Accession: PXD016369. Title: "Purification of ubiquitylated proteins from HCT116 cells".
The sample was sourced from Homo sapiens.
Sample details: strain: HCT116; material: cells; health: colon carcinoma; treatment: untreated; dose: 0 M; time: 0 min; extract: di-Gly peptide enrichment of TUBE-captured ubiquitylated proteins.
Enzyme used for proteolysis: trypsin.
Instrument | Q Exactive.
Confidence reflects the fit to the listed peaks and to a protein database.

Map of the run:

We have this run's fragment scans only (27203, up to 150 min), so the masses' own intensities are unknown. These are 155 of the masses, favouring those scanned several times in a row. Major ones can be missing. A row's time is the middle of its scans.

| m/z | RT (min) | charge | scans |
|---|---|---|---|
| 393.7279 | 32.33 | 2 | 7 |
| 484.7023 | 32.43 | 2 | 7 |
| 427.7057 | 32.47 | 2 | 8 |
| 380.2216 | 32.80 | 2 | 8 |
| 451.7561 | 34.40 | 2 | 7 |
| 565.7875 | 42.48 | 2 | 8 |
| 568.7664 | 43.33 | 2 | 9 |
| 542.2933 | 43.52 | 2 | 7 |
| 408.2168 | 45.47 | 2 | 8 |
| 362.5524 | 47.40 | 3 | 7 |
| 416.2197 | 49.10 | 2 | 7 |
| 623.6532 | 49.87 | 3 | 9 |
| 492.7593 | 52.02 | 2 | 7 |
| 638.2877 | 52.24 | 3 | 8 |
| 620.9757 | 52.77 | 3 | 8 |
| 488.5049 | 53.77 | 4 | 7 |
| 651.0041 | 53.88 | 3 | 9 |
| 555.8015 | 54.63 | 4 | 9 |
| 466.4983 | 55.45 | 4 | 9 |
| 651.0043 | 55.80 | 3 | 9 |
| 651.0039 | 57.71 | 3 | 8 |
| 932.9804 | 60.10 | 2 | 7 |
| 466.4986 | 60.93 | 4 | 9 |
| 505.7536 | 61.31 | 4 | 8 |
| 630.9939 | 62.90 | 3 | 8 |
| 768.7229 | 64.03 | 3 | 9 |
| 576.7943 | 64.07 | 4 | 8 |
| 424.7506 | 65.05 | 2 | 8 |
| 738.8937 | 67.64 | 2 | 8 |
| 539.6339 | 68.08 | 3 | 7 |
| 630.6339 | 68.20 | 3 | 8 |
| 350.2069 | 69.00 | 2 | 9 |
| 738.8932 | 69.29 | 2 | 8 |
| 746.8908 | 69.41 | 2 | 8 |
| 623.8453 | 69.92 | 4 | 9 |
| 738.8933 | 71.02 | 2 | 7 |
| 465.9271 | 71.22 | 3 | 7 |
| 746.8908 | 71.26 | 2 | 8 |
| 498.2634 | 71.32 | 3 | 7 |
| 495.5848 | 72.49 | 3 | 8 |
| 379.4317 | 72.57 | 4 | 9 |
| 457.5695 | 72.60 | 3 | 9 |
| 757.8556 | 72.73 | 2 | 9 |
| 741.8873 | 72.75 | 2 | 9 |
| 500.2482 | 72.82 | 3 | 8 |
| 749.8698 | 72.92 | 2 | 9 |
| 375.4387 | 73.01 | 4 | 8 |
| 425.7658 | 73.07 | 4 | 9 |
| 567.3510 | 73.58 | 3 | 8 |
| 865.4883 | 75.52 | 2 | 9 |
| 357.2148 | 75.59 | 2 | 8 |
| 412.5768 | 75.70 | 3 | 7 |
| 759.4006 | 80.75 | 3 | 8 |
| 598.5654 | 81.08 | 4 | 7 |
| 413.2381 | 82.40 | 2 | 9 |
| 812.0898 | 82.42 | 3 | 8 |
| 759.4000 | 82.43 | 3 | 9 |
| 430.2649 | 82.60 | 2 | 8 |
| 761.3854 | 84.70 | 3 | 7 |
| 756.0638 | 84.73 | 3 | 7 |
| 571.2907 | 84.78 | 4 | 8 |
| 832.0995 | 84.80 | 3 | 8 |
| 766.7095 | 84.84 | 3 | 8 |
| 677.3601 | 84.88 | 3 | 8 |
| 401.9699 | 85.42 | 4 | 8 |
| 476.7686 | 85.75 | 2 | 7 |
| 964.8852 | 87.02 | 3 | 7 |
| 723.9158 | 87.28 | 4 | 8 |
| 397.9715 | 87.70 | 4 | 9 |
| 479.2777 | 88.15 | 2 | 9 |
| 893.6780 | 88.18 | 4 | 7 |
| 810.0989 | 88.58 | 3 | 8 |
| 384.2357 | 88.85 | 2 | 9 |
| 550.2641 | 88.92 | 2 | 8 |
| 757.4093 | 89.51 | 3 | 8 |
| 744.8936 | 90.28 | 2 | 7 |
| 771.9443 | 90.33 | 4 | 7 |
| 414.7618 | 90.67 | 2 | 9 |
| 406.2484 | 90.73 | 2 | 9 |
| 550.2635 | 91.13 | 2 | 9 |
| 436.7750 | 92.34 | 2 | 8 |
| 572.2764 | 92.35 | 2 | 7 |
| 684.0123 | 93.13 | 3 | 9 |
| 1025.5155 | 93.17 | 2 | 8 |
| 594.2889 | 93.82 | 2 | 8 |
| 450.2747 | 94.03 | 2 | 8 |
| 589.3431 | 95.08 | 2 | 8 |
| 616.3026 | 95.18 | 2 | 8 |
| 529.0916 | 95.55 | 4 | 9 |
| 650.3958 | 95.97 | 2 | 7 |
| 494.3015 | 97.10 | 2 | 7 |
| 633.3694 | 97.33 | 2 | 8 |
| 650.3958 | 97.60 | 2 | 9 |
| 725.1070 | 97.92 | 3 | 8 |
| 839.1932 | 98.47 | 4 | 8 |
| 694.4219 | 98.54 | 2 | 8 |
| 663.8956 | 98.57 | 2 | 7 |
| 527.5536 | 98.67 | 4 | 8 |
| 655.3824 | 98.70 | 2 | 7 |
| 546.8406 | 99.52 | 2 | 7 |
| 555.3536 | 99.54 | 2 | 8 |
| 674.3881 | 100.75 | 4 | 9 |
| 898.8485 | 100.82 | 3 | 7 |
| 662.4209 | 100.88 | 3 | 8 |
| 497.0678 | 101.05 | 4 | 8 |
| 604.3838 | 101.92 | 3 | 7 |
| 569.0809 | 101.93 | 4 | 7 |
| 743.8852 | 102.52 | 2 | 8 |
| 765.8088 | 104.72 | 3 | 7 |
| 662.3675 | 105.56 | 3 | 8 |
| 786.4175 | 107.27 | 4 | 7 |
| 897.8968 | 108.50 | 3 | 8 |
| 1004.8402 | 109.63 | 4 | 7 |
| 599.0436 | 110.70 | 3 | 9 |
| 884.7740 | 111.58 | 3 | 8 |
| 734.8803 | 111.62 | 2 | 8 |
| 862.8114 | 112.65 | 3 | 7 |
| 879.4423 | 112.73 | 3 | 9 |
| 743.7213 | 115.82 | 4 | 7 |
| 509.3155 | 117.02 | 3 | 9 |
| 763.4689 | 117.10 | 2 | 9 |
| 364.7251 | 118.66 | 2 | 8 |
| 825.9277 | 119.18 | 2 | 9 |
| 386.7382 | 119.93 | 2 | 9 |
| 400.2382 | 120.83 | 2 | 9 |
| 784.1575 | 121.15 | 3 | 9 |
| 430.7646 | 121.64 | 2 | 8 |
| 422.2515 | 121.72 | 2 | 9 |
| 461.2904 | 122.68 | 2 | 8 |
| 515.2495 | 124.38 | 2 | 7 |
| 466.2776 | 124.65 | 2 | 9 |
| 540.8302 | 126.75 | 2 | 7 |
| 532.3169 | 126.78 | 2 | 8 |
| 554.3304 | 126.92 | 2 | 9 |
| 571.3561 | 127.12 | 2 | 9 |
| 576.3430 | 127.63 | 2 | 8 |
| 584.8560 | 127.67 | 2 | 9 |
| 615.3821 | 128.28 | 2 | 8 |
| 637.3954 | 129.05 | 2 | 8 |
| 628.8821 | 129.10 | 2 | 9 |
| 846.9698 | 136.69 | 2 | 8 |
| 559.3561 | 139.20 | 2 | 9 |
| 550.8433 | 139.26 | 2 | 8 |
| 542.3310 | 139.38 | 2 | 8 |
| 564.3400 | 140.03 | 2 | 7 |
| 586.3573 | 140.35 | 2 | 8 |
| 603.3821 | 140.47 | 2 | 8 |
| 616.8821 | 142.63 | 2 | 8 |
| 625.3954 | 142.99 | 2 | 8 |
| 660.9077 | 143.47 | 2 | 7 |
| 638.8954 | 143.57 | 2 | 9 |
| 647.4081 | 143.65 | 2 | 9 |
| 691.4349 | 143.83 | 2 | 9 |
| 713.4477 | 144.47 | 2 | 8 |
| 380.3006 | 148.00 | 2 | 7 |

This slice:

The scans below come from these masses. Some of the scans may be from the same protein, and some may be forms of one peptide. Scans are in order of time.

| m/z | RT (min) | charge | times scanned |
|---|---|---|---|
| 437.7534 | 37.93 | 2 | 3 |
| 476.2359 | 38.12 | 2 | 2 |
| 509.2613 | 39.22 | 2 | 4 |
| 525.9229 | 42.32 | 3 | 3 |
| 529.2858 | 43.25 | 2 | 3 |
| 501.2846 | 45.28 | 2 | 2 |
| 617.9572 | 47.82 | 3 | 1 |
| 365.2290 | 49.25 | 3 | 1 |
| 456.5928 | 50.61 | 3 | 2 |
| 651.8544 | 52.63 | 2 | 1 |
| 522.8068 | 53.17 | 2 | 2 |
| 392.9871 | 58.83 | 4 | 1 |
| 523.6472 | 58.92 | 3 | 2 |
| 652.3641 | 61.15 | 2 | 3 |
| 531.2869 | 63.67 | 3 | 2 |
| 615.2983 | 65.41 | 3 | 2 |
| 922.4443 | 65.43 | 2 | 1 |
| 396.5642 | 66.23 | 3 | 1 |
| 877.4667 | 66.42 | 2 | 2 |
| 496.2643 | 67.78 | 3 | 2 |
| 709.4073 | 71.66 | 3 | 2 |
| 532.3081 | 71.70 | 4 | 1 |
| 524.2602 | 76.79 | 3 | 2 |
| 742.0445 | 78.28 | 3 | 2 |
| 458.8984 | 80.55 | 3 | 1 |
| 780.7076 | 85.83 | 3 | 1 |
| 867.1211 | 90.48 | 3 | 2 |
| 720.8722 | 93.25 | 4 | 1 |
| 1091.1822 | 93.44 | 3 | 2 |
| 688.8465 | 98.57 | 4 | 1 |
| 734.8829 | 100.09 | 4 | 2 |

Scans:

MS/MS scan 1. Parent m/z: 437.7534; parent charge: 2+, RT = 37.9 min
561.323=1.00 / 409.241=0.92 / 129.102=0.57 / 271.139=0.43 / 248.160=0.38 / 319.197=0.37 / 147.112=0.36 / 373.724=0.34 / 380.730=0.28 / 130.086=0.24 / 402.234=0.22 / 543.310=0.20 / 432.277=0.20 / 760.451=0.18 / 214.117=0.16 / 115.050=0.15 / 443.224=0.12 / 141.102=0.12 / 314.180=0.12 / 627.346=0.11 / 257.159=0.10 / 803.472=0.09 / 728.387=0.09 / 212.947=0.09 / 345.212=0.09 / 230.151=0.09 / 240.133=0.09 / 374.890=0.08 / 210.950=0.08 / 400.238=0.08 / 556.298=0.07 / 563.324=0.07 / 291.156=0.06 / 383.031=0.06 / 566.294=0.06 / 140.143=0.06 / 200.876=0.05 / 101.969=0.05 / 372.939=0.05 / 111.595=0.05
Best candidate: AK[+114.0429]ELATK (prob. 0.99)
From: Large ribosomal subunit protein eL8 (RPL7A, P62424)
Peak labels:
  561.323 y5
  129.102 y1-H2O
  248.160 y2
  319.197 y3
  147.112 y1
  130.086 y1-NH3
  402.234 y6^2
  543.310 y5-H2O
  432.277 y4
  443.224 b3
  314.180 b2
  627.346 b5
  728.387 b6
  230.151 y2-H2O

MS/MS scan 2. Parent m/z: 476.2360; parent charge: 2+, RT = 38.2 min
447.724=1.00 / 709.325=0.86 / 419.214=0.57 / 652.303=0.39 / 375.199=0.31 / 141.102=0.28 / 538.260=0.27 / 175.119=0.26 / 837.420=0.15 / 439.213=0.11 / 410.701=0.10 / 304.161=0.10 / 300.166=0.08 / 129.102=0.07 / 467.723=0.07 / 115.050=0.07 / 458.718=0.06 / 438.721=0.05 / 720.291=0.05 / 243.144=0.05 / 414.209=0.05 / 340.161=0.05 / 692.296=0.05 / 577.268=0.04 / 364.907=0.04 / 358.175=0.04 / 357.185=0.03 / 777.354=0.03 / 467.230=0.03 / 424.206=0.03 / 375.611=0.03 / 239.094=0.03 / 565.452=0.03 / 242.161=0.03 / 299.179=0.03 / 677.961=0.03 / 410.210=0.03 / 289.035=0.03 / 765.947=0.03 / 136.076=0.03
Best candidate: K[+114.0429]GNYAER (prob. 0.99)
From: Histone H2A type 2-A (H2AC18, Q6FI13) (or a close relative)
Peak labels:
  709.325 y6
  652.303 y5
  375.199 y3
  538.260 y4
  175.119 y1
  304.161 y2
  300.166 b2
  467.723 precursor-NH3^2
  414.209 b3
  692.296 y6-NH3
  577.268 b4
  358.175 y3-NH3
  357.185 y3-H2O
  777.354 b6
  467.230 precursor-H2O^2
  136.076 Y immonium

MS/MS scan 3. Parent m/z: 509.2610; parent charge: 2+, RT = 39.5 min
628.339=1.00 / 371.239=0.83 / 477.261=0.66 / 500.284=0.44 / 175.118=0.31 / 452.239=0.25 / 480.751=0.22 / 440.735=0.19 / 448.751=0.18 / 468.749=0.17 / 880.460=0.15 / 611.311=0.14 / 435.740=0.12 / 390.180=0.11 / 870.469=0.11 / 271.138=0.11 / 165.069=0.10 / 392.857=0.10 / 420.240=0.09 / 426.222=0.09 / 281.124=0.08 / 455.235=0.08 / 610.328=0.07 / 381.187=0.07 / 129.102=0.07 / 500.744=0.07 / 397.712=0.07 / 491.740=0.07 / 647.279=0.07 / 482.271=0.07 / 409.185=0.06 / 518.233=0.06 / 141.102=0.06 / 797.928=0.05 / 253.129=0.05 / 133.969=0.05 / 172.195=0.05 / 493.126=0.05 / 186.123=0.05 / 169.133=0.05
Best candidate: M[+15.9949]K[+114.0429]QEPVR (prob. 0.99)
From: Rho-related GTP-binding protein RhoC (RHOC, P08134) (or a close relative)
Peak labels:
  628.339 y5
  371.239 y3
  477.261 precursor-CH4SO^2
  500.284 y4
  175.118 y1
  611.311 y5-NH3
  435.740 y6^2
  390.180 b2
  870.469 y6
  610.328 y5-H2O
  500.744 precursor-NH3^2
  647.279 b4
  482.271 y4-H2O
  518.233 b3

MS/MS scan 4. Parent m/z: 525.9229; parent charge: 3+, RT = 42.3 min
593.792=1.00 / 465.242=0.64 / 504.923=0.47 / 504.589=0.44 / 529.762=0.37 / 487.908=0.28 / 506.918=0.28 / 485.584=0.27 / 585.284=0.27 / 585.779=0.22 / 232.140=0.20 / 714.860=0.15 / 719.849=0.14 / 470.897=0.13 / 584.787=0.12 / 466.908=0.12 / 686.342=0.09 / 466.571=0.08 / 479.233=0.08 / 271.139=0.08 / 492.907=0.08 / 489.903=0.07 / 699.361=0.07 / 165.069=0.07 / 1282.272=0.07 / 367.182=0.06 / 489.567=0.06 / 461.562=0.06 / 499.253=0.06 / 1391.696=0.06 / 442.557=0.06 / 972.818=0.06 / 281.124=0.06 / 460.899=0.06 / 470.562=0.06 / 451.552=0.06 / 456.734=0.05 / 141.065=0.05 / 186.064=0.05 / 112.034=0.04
Best candidate: M[+15.9949]K[+114.0429]QEPVRSEEGR (prob. 0.99)
From: Rho-related GTP-binding protein RhoC (RHOC, P08134)
Peak labels:
  593.792 y10^2
  465.242 y8^2
  504.923 precursor-CH4SO^3+i
  504.589 precursor-CH4SO^3
  529.762 y9^2
  585.284 y10-NH3^2
  232.140 y2
  714.860 y11^2
  584.787 y10-H2O^2
  367.182 y6^2

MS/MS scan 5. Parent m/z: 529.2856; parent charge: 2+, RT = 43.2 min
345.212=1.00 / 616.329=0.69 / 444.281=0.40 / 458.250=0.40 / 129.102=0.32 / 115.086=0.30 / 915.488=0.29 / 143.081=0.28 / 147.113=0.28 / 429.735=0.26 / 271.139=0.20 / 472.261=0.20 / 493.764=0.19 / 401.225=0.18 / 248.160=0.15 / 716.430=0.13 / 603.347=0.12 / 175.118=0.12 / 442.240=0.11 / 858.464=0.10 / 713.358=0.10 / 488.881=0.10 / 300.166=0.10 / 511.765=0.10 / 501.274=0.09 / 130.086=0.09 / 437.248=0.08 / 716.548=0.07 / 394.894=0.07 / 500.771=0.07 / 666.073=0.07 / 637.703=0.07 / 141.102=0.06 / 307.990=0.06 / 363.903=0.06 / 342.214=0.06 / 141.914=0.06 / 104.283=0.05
Best candidate: AAGK[+114.0429]GDVPTK (prob. 0.99)
From: Large ribosomal subunit protein eL8 (RPL7A, P62424)
Peak labels:
  345.212 y3
  616.329 y6
  444.281 y4
  458.250 y8^2
  129.102 y1-H2O
  115.086 a2
  915.488 y8
  143.081 b2
  147.113 y1
  429.735 y7^2
  493.764 y9^2
  248.160 y2
  442.240 b4
  858.464 y7
  713.358 b7
  300.166 int. GK[+114.0429]
  130.086 y1-NH3

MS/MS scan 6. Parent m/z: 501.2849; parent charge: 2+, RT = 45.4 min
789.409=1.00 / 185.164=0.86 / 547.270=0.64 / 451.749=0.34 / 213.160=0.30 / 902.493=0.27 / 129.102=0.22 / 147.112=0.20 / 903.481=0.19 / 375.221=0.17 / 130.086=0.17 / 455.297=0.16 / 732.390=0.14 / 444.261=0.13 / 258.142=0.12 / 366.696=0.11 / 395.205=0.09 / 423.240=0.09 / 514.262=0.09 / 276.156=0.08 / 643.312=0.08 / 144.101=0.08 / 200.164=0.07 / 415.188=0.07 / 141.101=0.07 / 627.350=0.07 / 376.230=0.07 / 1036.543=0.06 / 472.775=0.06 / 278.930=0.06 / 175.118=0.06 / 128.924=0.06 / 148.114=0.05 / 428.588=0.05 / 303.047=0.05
Best candidate: VLK[+114.0429]GDVEK (prob. 0.99)
From: Actin-related protein 2 (ACTR2, P61160)
Peak labels:
  789.409 y6
  185.164 a2
  547.270 y5
  451.749 y7^2
  213.160 b2
  902.493 y7
  129.102 y1-H2O
  147.112 y1
  375.221 y3
  130.086 y1-NH3
  455.297 b3
  258.142 y2-H2O
  395.205 y6^2
  514.262 int. K[+114.0429]GDV
  276.156 y2
  627.350 b5
  148.114 y1+i

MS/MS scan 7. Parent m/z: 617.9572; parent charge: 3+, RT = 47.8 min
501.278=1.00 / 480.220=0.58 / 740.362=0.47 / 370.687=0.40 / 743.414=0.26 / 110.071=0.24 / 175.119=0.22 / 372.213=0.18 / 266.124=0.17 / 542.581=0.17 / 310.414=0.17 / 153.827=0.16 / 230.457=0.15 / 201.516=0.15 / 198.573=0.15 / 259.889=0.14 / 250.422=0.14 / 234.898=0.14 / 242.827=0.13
Best candidate: HQDVPSQDDSK[+114.0429]PTQR (prob. 0.90)
From: L-aminoadipate-semialdehyde dehydrogenase-phosphopantetheinyl transferase (AASDHPPT, Q9NRN7)
Peak labels:
  501.278 y4
  480.220 b4
  743.414 y5
  110.071 H immonium
  175.119 y1
  372.213 y5^2
  266.124 b2

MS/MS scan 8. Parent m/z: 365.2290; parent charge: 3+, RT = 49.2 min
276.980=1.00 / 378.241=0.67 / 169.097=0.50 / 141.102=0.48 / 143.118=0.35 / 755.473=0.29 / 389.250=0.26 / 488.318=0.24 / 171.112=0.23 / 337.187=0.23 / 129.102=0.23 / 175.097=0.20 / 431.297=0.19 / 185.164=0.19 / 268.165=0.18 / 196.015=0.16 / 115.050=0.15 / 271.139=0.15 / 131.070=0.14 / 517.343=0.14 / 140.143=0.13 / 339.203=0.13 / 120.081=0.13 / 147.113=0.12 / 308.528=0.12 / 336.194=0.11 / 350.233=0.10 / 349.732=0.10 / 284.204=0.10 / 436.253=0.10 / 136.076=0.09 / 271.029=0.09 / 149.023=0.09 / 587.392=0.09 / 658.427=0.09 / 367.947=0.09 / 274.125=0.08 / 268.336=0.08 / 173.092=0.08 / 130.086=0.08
Best candidate: VAPAPAVVK[+114.0429]K (prob. 0.99)
From: Large ribosomal subunit protein eL8 (RPL7A, P62424)
Peak labels:
  378.241 y6^2
  143.118 a2
  755.473 y6
  389.250 y2
  488.318 y3
  171.112 b2
  337.187 int. APAP
  129.102 y1-H2O
  268.165 b3
  339.203 b4
  147.113 y1
  308.528 y8^3
  436.253 b5
  587.392 y4
  658.427 y5
  130.086 y1-NH3

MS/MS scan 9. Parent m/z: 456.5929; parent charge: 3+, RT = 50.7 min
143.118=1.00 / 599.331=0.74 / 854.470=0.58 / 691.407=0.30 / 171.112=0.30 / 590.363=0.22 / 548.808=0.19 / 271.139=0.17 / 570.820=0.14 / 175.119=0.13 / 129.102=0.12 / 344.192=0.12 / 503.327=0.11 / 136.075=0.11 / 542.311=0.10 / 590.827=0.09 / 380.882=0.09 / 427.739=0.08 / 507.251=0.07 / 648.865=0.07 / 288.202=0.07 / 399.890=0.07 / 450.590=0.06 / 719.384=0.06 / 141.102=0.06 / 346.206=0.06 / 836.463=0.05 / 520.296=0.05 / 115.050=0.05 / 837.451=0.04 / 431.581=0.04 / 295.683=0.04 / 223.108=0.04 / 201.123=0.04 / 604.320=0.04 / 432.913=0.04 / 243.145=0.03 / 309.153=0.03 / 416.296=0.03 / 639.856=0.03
Best candidate: none found

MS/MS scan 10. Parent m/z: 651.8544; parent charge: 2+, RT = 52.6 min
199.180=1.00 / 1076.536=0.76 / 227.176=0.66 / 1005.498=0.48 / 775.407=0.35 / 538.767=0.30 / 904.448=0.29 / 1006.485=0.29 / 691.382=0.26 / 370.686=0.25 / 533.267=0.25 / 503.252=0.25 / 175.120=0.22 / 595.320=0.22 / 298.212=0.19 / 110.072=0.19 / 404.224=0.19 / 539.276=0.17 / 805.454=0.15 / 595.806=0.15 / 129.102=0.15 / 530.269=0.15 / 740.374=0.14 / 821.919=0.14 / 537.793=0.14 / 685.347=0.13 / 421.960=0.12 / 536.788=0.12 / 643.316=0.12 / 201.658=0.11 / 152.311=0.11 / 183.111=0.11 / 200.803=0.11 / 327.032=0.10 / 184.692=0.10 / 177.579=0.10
Best candidate: LLATEK[+114.0429]EASAR (prob. 0.99)
From: Induced myeloid leukemia cell differentiation protein Mcl-1 (MCL1, Q07820)
Peak labels:
  199.180 a2
  1076.536 y9
  227.176 b2
  1005.498 y8
  775.407 y6
  538.767 y9^2
  904.448 y7
  533.267 y5
  503.252 y8^2
  175.120 y1
  595.320 y10^2
  298.212 b3
  404.224 y4

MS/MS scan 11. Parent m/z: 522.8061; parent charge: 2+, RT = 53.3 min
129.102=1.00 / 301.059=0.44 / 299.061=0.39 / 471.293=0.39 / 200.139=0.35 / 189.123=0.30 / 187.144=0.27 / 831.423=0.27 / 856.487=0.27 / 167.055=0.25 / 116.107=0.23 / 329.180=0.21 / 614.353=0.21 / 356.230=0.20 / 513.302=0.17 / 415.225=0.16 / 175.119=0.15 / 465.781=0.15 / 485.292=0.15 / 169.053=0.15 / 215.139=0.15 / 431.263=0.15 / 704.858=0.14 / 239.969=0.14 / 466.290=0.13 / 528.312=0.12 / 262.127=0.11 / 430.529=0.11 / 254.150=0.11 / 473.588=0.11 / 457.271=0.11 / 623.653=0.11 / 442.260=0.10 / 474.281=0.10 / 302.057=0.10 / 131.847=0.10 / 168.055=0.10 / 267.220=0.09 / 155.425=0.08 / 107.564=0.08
Best candidate: AKELATK[+114.0429]LG (prob. 0.99)
From: Large ribosomal subunit protein eL8 (RPL7A, P62424)
Peak labels:
  200.139 b2
  189.123 y2
  856.487 b7
  329.180 b3
  614.353 b6
  513.302 b5
  485.292 b8^2
  431.263 y3
  528.312 int. LATK[+114.0429]
  442.260 b4

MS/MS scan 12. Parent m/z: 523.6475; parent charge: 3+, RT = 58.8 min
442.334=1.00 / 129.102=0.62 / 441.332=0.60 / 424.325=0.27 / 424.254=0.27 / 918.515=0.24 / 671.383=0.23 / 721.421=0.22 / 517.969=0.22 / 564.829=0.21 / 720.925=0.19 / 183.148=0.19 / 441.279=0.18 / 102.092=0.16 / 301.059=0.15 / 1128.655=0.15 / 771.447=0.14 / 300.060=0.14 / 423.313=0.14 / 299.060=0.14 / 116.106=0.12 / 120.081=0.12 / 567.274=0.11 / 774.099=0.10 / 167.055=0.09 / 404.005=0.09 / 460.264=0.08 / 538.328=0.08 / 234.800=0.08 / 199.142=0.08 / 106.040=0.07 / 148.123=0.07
Best candidate: KVVNPLFEK[+114.0429]RPK (prob. 0.90); else KVVNPLFEKRPK[+114.0429] (prob. 0.05)
These differ only in where the modification sits.
From: Large ribosomal subunit protein eL8 (RPL7A, P62424)
Peak labels (top candidate):
  129.102 y1-H2O
  424.254 b4-NH3
  918.515 y6
  671.383 y10^2
  721.421 y11^2+i
  517.969 precursor-NH3^3
  564.829 y8^2
  720.925 y11^2
  441.279 b4
  1128.655 y8
  771.447 y5
  120.081 F immonium
  538.328 b5

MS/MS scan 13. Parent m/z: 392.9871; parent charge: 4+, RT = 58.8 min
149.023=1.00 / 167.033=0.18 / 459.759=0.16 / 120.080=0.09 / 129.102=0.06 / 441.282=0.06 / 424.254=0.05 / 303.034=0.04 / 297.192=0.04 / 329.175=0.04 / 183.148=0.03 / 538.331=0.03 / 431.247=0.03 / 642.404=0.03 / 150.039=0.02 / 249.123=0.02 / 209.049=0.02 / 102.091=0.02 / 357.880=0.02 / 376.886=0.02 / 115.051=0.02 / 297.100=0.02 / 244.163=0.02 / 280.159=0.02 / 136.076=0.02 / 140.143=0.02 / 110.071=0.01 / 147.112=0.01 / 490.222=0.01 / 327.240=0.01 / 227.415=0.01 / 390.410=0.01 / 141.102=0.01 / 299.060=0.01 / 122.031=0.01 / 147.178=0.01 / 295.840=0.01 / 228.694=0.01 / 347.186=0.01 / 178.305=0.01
Best candidate: KVVNPLFEK[+114.0429]RPK (prob. 0.95)
From: Large ribosomal subunit protein eL8 (RPL7A, P62424)
Peak labels:
  459.759 y6^2
  120.080 F immonium
  129.102 y1-H2O
  441.282 b4
  424.254 b4-NH3
  538.331 b5
  642.404 y4
  376.886 y8^3
  244.163 y2
  147.112 y1
  327.240 b3

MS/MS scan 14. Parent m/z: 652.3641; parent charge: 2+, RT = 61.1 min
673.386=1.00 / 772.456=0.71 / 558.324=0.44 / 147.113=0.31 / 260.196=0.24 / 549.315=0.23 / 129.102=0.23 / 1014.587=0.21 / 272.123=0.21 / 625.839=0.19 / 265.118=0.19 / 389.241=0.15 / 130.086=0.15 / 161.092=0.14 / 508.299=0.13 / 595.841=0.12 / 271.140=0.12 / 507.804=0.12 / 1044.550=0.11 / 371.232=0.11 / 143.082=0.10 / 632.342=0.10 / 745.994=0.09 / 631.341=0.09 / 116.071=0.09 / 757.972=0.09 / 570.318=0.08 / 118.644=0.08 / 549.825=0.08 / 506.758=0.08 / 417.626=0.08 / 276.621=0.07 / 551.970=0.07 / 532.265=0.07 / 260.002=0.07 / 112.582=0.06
Best candidate: STTK[+114.0429]VGNIEIK (prob. 0.99)
From: Actin-related protein 2 (ACTR2, P61160)
Peak labels:
  673.386 y6
  772.456 y7
  558.324 y9^2
  147.113 y1
  260.196 y2
  549.315 y9-H2O^2
  129.102 y1-H2O
  1014.587 y8
  272.123 b3-H2O
  389.241 y3
  130.086 y1-NH3
  161.092 a2
  271.140 int. VGN
  507.804 y8^2
  1044.550 b9
  371.232 y3-H2O
  631.341 b5
  532.265 b4

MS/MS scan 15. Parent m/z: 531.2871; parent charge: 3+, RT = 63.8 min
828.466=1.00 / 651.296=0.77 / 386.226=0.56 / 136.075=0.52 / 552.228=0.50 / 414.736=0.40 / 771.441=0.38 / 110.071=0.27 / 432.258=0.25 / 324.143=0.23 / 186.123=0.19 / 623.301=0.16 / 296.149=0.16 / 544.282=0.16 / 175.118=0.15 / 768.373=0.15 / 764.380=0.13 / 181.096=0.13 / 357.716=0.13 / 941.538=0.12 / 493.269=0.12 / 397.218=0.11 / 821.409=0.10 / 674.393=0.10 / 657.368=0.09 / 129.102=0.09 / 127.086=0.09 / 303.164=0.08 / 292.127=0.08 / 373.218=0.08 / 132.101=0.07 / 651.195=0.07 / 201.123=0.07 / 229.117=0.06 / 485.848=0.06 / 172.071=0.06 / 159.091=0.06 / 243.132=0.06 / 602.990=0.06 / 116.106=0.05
Best candidate: HWGGNVLGPK[+114.0429]SVAR (prob. 0.99)
From: Large ribosomal subunit protein eL8 (RPL7A, P62424)
Peak labels:
  828.466 y7
  651.296 b6
  386.226 y6^2
  552.228 b5
  414.736 y7^2
  771.441 y6
  110.071 H immonium
  432.258 y4
  324.143 b2
  623.301 a6
  296.149 a2
  175.118 y1
  764.380 b7
  397.218 int. GPK[+114.0429]
  821.409 b8
  674.393 y5
  657.368 y5-NH3
  172.071 int. GN
  159.091 W immonium

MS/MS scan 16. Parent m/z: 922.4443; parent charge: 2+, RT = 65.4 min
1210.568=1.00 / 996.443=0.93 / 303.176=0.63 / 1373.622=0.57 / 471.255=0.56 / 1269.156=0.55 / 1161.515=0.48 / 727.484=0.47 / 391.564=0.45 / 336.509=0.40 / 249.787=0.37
Best candidate: VEK[+114.0429]YTISQEAYDQR (prob. 0.90)
From: Tubulin-folding cofactor B (TBCB, Q99426)
Peak labels:
  1210.568 y10
  996.443 y8
  303.176 y2
  1373.622 y11
  471.255 b3

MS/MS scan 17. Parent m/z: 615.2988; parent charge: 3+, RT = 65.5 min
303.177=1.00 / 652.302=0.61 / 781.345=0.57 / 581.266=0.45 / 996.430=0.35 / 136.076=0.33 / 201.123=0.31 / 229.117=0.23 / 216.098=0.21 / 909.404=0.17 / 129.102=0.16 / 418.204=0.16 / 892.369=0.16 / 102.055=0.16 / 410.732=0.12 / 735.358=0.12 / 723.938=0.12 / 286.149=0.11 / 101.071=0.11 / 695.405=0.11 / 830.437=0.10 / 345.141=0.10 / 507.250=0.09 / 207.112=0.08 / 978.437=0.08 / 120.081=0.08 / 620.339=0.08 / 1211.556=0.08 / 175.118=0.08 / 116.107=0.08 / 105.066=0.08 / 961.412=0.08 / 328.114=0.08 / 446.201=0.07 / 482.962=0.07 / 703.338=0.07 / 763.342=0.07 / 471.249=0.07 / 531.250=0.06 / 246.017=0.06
The same neutral mass as scan 16, at another charge and at about the same time. Recurring here: that scan's b3, y2 and y8.
Best candidate: VEK[+114.0429]YTISQEAYDQR (prob. 0.99)
From: Tubulin-folding cofactor B (TBCB, Q99426)
Peak labels:
  303.177 y2
  652.302 y5
  781.345 y6
  581.266 y4
  996.430 y8
  136.076 Y immonium
  201.123 a2
  229.117 b2
  216.098 int. SQ
  909.404 y7
  418.204 y3
  892.369 y7-NH3
  102.055 E immonium
  735.358 b5
  286.149 y2-NH3
  101.071 Q immonium
  830.437 b6-H2O
  345.141 int. SQE
  978.437 y8-H2O
  620.339 int. K[+114.0429]YTI
  175.118 y1
  446.201 y7-H2O^2
  763.342 y6-H2O
  471.249 b3

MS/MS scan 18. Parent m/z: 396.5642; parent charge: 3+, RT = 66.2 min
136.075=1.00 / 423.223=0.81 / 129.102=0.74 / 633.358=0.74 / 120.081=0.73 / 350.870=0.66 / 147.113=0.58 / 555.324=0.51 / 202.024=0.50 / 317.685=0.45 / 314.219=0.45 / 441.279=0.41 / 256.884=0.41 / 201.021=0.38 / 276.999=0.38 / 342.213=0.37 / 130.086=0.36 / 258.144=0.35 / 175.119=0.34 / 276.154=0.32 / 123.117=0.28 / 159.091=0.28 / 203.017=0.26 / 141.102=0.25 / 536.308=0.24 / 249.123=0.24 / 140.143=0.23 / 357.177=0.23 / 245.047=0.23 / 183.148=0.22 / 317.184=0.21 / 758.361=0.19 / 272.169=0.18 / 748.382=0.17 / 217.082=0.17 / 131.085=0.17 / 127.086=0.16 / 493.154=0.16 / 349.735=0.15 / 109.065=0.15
Best candidate: K[+114.0429]VVNPLFEK (prob. 0.99)
From: Large ribosomal subunit protein eL8 (RPL7A, P62424)
Peak labels:
  423.223 y3
  129.102 y1-H2O
  633.358 y5
  120.081 F immonium
  147.113 y1
  555.324 b4
  317.685 b5-H2O^2
  314.219 a2
  441.279 b3
  342.213 b2
  130.086 y1-NH3
  258.144 y2-H2O
  276.154 y2
  536.308 y4
  317.184 y5^2

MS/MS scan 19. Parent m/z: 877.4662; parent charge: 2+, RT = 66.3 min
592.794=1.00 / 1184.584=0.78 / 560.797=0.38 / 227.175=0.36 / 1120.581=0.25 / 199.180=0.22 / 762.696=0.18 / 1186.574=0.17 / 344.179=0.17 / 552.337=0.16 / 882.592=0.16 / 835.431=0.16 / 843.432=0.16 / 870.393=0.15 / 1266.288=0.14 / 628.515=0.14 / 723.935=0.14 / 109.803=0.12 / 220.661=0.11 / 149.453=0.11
Best candidate: ILLTEPPM[+15.9949]NPTK[+114.0429]NR (prob. 0.60)
From: Actin-related protein 2 (ACTR2, P61160), if the peptide is right
Peak labels:
  592.794 y9^2
  1184.584 y9
  560.797 y9-CH4SO^2
  227.175 b2
  1120.581 y9-CH4SO
  199.180 a2
  344.179 int. LTE
  552.337 b5-H2O
  843.432 y6

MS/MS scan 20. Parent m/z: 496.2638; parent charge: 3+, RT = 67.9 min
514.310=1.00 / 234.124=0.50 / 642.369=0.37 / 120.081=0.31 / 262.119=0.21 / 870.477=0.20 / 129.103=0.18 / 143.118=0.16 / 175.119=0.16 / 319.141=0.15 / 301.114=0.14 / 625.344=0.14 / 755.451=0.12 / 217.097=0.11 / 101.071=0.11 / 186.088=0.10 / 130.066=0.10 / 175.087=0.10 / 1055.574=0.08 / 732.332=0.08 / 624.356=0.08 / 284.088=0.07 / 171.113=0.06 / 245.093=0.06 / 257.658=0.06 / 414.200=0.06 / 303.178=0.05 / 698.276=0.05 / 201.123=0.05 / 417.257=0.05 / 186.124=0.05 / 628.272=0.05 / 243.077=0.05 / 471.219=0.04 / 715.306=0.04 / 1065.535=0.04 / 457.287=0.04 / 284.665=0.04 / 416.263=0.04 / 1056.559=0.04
Best candidate: NFGIGQDIQPK[+114.0429]R (prob. 0.99)
From: Large ribosomal subunit protein eL8 (RPL7A, P62424)
Peak labels:
  514.310 y3
  234.124 a2
  642.369 y4
  120.081 F immonium
  262.119 b2
  870.477 y6
  143.118 int. GI-CO
  175.119 y1
  319.141 b3
  301.114 int. GQD
  625.344 y4-NH3
  755.451 y5
  101.071 Q immonium
  186.088 int. GQ
  732.332 b7
  624.356 y4-H2O
  171.113 int. GI
  245.093 b2-NH3
  257.658 y3^2
  414.200 int. IGQD
  417.257 y2
  715.306 b7-NH3

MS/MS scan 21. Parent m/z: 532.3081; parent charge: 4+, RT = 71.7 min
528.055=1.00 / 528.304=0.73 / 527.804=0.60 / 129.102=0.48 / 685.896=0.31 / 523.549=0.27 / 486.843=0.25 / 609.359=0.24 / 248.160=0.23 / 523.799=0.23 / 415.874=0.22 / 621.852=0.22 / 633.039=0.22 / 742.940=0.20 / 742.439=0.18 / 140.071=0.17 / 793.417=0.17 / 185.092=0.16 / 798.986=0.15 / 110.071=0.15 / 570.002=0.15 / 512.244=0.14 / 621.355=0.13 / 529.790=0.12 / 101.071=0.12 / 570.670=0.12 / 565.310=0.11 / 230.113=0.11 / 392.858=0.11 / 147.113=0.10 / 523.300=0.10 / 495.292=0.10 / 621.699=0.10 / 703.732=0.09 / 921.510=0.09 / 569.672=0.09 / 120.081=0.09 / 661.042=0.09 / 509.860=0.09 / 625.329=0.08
Best candidate: QTATQLLKLAHKYRPETK (prob. 0.99)
From: Large ribosomal subunit protein eL8 (RPL7A, P62424)
Peak labels:
  528.055 precursor-NH3^4
  528.304 precursor-NH3^4+i
  527.804 precursor-H2O^4
  129.102 y1-H2O
  685.896 y11^2
  609.359 y15^3
  248.160 y2
  621.852 y10^2
  633.039 y16^3
  742.940 y12^2+i
  742.439 y12^2
  793.417 y6
  798.986 y13^2
  110.071 H immonium
  512.244 b5-H2O
  529.790 y8^2
  101.071 a1
  565.310 y9^2
  230.113 b2
  147.113 y1
  495.292 y12^3
  921.510 y7
  625.329 b6-H2O

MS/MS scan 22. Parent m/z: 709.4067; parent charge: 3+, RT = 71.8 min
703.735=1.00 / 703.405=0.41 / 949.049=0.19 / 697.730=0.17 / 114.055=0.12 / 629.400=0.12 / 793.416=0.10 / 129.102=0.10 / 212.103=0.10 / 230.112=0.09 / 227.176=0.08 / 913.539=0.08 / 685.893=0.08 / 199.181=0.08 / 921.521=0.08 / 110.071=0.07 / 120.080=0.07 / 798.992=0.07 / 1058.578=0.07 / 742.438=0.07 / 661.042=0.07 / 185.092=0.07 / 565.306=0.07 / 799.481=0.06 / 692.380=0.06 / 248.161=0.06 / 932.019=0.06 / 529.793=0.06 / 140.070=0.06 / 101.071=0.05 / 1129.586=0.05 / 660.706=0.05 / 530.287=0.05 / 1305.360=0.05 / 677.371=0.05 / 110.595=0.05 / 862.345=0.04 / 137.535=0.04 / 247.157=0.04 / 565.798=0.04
The same neutral mass as scan 21, at another charge and at about the same time. Shared peaks include scan 21's y2, y6, y7, y8^2, y9^2, y11^2, y12^2 and y13^2.
Best candidate: QTATQLLKLAHKYRPETK (prob. 0.99)
From: Large ribosomal subunit protein eL8 (RPL7A, P62424)
Peak labels:
  703.735 precursor-NH3^3
  703.405 precursor-H2O^3
  949.049 y16^2
  793.416 y6
  129.102 y1-H2O
  212.103 b2-H2O
  230.112 b2
  227.176 int. LL
  913.539 y15^2
  685.893 y11^2
  199.181 int. LL-CO
  921.521 y7
  110.071 H immonium
  798.992 y13^2
  1058.578 y8
  742.438 y12^2
  565.306 y9^2
  248.161 y2
  529.793 y8^2
  101.071 a1

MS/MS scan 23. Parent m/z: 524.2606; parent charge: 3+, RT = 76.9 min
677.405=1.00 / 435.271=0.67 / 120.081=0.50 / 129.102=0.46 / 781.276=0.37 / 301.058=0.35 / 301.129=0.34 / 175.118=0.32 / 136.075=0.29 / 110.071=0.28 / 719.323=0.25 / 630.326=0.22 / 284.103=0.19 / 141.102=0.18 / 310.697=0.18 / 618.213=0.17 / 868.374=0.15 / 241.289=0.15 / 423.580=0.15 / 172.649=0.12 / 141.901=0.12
Best candidate: YHSDDYIK[+114.0429]FLR (prob. 0.99)
From: Histone deacetylase 1 (HDAC1, Q13547)
Peak labels:
  677.405 y4
  435.271 y3
  120.081 F immonium
  781.276 b6
  301.129 b2
  175.118 y1
  136.075 Y immonium
  110.071 H immonium
  618.213 b5

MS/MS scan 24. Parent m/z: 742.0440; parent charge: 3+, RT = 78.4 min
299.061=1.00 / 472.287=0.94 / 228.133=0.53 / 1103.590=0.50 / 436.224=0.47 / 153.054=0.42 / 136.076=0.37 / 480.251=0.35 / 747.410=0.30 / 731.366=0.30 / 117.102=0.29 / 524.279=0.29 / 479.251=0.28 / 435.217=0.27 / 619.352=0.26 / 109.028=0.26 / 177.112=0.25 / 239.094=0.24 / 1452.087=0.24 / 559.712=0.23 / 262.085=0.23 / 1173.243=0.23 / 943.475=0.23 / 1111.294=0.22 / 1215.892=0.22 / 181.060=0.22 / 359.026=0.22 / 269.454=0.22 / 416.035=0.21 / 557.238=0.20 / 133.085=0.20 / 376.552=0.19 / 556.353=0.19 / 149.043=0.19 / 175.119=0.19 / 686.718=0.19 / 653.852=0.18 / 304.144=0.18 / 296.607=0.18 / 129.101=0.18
Best candidate: VQNM[+15.9949]ALYADVGGK[+114.0429]QFPVTR (prob. 0.90)
From: Translocon-associated protein subunit delta (SSR4, P51571)
Peak labels:
  472.287 y4
  228.133 b2
  1103.590 y9
  136.076 Y immonium
  747.410 y6
  619.352 y5
  175.119 y1

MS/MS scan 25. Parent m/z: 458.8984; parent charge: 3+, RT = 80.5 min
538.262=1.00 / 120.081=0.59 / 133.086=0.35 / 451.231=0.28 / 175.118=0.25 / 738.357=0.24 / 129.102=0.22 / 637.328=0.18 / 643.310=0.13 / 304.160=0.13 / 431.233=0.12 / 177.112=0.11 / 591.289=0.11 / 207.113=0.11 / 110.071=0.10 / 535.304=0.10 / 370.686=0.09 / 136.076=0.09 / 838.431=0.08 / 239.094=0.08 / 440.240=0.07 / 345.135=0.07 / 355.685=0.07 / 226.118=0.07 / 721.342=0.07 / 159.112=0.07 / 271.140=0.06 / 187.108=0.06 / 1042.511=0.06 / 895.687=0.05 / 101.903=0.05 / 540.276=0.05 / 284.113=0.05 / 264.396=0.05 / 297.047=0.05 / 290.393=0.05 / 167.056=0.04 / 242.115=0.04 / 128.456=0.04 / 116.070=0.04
Best candidate: SK[+114.0429]GFGFVSFER (prob. 0.99)
From: Polyadenylate-binding protein 1 (PABPC1, P11940) (or a close relative)
Peak labels:
  538.262 y4
  120.081 F immonium
  451.231 y3
  175.118 y1
  738.357 b6
  637.328 y5
  304.160 y2
  591.289 b5
  226.118 y3^2
  159.112 int. VS-CO
  187.108 int. VS

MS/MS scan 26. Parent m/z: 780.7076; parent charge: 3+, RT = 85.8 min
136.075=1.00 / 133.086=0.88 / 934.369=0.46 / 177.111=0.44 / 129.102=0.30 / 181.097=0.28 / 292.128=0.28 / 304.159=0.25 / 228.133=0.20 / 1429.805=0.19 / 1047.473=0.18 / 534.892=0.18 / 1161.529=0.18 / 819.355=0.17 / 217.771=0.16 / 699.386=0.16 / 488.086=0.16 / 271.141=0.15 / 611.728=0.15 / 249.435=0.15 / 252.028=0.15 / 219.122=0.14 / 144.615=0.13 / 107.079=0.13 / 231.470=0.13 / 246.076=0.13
Best candidate: YQGVNLYVK[+114.0429]NLDDGIDDER (prob. 0.90)
From: Polyadenylate-binding protein 1 (PABPC1, P11940)
Peak labels:
  136.075 Y immonium
  934.369 y8
  292.128 b2
  304.159 y2
  271.141 int. GVN

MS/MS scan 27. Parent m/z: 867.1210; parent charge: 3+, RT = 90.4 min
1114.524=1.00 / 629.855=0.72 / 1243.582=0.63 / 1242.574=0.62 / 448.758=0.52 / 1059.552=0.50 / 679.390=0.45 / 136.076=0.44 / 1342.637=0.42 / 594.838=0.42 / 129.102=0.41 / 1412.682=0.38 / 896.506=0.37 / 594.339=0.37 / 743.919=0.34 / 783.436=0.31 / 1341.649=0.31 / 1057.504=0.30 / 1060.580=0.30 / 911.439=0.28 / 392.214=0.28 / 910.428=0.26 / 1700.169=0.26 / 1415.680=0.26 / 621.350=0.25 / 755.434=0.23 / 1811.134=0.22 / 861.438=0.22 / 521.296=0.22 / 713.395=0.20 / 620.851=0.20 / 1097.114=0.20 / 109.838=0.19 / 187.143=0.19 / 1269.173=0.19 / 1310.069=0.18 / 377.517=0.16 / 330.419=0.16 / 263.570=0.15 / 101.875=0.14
Best candidate: RLNHYVLYKAVQGFFTSNNATR (prob. 0.90)
From: 26S proteasome non-ATPase regulatory subunit 3 (PSMD3, O43242)
Peak labels:
  1114.524 y10
  629.855 b10^2
  1243.582 y11+i
  1242.574 y11
  448.758 b7^2
  1059.552 b8
  679.390 b11^2
  136.076 Y immonium
  594.838 b9^2+i
  1412.682 y13
  896.506 b7
  594.339 b9^2
  783.436 b6
  1341.649 y12
  1057.504 y9
  911.439 y8+i
  392.214 b6^2
  910.428 y8
  621.350 b10-NH3^2
  755.434 a6
  861.438 precursor-NH3^3
  521.296 b4
  620.851 b10-H2O^2

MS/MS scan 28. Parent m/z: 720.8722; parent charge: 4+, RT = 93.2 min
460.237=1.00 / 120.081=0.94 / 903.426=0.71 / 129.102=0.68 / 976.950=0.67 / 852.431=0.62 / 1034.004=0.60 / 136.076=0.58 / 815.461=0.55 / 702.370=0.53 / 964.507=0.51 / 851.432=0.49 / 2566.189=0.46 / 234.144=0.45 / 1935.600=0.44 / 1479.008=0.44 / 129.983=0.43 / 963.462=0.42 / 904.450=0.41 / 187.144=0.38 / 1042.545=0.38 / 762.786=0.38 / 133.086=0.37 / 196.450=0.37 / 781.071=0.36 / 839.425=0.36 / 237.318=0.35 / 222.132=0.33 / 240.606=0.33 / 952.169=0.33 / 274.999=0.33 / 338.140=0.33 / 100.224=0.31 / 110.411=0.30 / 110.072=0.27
Best candidate: KSLPEEDVAEIQHAEEFLIK[+114.0429]PESK (prob. 0.90)
From: H/ACA ribonucleoprotein complex subunit DKC1 (DKC1, O60832)
Peak labels:
  460.237 y4
  120.081 F immonium
  903.426 b16^2
  129.102 y1-H2O
  976.950 b17^2
  815.461 y6
  702.370 y5
  851.432 y21^3
  234.144 y2
  110.072 H immonium

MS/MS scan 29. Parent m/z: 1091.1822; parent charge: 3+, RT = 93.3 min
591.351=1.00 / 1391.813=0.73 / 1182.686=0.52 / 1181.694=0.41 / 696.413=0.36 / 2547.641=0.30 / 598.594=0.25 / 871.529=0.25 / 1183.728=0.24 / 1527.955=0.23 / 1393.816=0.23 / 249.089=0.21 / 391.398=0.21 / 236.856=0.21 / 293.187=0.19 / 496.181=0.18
Best candidate: TM[+15.9949]LEDLGM[+15.9949]DDEGDDDPVPLPNVNAAILK[+114.0429]K (prob. 0.40); else TM[+15.9949]LEDLGM[+15.9949]DDEGDDDPVPLPNVNAAILKK[+114.0429] (prob. 0.20)
These differ only in where the modification sits.
From: S-phase kinase-associated protein 1 (SKP1, P63208), if the peptide is right
Peak labels (top candidate):
  591.351 y10^2
  1181.694 y10
  696.413 y12^2
  871.529 y7
  249.089 b2

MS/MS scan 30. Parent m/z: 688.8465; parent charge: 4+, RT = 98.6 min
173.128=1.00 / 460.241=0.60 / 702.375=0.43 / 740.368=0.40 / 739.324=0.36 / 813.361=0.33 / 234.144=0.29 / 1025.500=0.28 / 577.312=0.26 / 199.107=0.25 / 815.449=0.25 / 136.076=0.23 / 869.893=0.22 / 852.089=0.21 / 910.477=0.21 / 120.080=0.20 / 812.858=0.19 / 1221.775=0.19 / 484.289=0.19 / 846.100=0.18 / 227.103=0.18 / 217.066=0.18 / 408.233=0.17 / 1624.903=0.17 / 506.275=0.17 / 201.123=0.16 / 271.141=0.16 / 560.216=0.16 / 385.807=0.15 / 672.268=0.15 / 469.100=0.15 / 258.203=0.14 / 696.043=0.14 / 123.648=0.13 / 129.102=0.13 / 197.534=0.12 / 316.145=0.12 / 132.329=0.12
Relative to scan 28, this peptide measures about 128.10 Da lighter. The peaks in common include scan 28's y2, y4, y5 and y6.
Best candidate: SLPEEDVAEIQHAEEFLIK[+114.0429]PESK (prob. 0.60)
From: H/ACA ribonucleoprotein complex subunit DKC1 (DKC1, O60832), if the peptide is right
Peak labels:
  173.128 a2
  460.241 y4
  702.375 y5
  234.144 y2
  815.449 y6
  120.080 F immonium
  408.233 y6^2
  201.123 b2
  129.102 y1-H2O

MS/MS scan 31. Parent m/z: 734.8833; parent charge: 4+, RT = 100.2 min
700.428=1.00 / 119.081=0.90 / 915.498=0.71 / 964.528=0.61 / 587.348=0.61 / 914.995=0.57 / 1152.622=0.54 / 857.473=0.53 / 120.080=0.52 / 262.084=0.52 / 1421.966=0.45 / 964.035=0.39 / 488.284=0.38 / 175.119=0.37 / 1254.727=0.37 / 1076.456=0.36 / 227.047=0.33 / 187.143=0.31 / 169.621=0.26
Best candidate: TC[+57.0215]TTVAFTQVNSEDKGALAK[+114.0429]LVEAIR (prob. 0.80); else TC[+57.0215]TTVAFTQVNSEDK[+114.0429]GALAKLVEAIR (prob. 0.10)
These differ only in where the modification sits.
From: Large ribosomal subunit protein eL8 (RPL7A, P62424)
Peak labels (top candidate):
  700.428 y6
  964.528 y17^2+i
  587.348 y5
  857.473 y15^2
  120.080 F immonium
  262.084 b2
  964.035 y17^2
  488.284 y4
  175.119 y1

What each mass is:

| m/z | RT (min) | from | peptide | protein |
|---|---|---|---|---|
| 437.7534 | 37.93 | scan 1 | AK[+114.0429]ELATK | RPL7A |
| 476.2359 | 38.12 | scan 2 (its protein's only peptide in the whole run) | K[+114.0429]GNYAER | H2AC18 (or a close relative) (rests on one peptide) |
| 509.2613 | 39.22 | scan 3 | M[+15.9949]K[+114.0429]QEPVR | RHOC (or a close relative) |
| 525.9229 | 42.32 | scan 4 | M[+15.9949]K[+114.0429]QEPVRSEEGR | RHOC |
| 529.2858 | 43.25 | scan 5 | AAGK[+114.0429]GDVPTK | RPL7A |
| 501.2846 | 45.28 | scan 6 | VLK[+114.0429]GDVEK | ACTR2 |
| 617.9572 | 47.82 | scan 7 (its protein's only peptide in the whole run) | HQDVPSQDDSK[+114.0429]PTQR | AASDHPPT (rests on one peptide) |
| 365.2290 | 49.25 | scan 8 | VAPAPAVVK[+114.0429]K | RPL7A |
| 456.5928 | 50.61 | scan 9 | not assigned | - |
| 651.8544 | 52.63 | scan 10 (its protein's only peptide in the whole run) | LLATEK[+114.0429]EASAR | MCL1 (rests on one peptide) |
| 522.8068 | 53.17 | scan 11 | AKELATK[+114.0429]LG | RPL7A |
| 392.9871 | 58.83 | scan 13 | KVVNPLFEK[+114.0429]RPK | RPL7A |
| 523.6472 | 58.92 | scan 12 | KVVNPLFEK[+114.0429]RPK (site uncertain) | RPL7A |
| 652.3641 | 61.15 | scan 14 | STTK[+114.0429]VGNIEIK | ACTR2 |
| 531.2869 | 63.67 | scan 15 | HWGGNVLGPK[+114.0429]SVAR | RPL7A |
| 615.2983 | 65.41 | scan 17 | VEK[+114.0429]YTISQEAYDQR | TBCB |
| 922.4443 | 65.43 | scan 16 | VEK[+114.0429]YTISQEAYDQR | TBCB |
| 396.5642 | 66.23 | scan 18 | K[+114.0429]VVNPLFEK | RPL7A |
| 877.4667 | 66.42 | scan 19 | ILLTEPPM[+15.9949]NPTK[+114.0429]NR (uncertain) | ACTR2, if the peptide is right |
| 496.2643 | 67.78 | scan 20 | NFGIGQDIQPK[+114.0429]R | RPL7A |
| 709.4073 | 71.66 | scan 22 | QTATQLLKLAHKYRPETK | RPL7A |
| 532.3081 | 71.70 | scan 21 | QTATQLLKLAHKYRPETK | RPL7A |
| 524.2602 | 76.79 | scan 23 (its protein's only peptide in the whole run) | YHSDDYIK[+114.0429]FLR | HDAC1 (rests on one peptide) |
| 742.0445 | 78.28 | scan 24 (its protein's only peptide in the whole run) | VQNM[+15.9949]ALYADVGGK[+114.0429]QFPVTR | SSR4 (rests on one peptide) |
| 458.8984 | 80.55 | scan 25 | SK[+114.0429]GFGFVSFER | PABPC1 (or a close relative) |
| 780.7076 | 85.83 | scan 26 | YQGVNLYVK[+114.0429]NLDDGIDDER | PABPC1 |
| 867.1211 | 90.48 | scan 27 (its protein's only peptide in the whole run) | RLNHYVLYKAVQGFFTSNNATR | PSMD3 (rests on one peptide) |
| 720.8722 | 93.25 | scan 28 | KSLPEEDVAEIQHAEEFLIK[+114.0429]PESK | DKC1 |
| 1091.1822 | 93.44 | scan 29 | TM[+15.9949]LEDLGM[+15.9949]DDEGDDDPVPLPNVNAAILK[+114.0429]K (only a guess) | SKP1, if the peptide is right |
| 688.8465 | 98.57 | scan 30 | SLPEEDVAEIQHAEEFLIK[+114.0429]PESK (uncertain) | DKC1, if the peptide is right |
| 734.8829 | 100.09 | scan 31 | TC[+57.0215]TTVAFTQVNSEDKGALAK[+114.0429]LVEAIR (site uncertain) | RPL7A |

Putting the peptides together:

- Scans 1, 5, 8, 11, 12, 13, 15, 18, 20, 21, 22 and 31: 10 peptides of Large ribosomal subunit protein eL8 (RPL7A, P62424). These scans cover residues 12-21, 26-49, 90-107, 122-131, 198-223, 236-249 and 258-266 of its 266 residues.
- Scans 3 and 4: 2 peptides of Rho-related GTP-binding protein RhoC (RHOC, P08134). These scans cover residues 134-145 of its 193 residues. 1 of the peptides could also come from a close relative.
- Scans 6 and 14: 2 peptides of Actin-related protein 2 (ACTR2, P61160). These scans cover residues 43-53 and 329-336 of its 394 residues. Scan 19 may belong here too.
- Scans 25 and 26: 2 peptides of Polyadenylate-binding protein 1 (PABPC1, P11940). These scans cover residues 230-240 and 291-309 of its 636 residues. 1 of the peptides could also come from a close relative.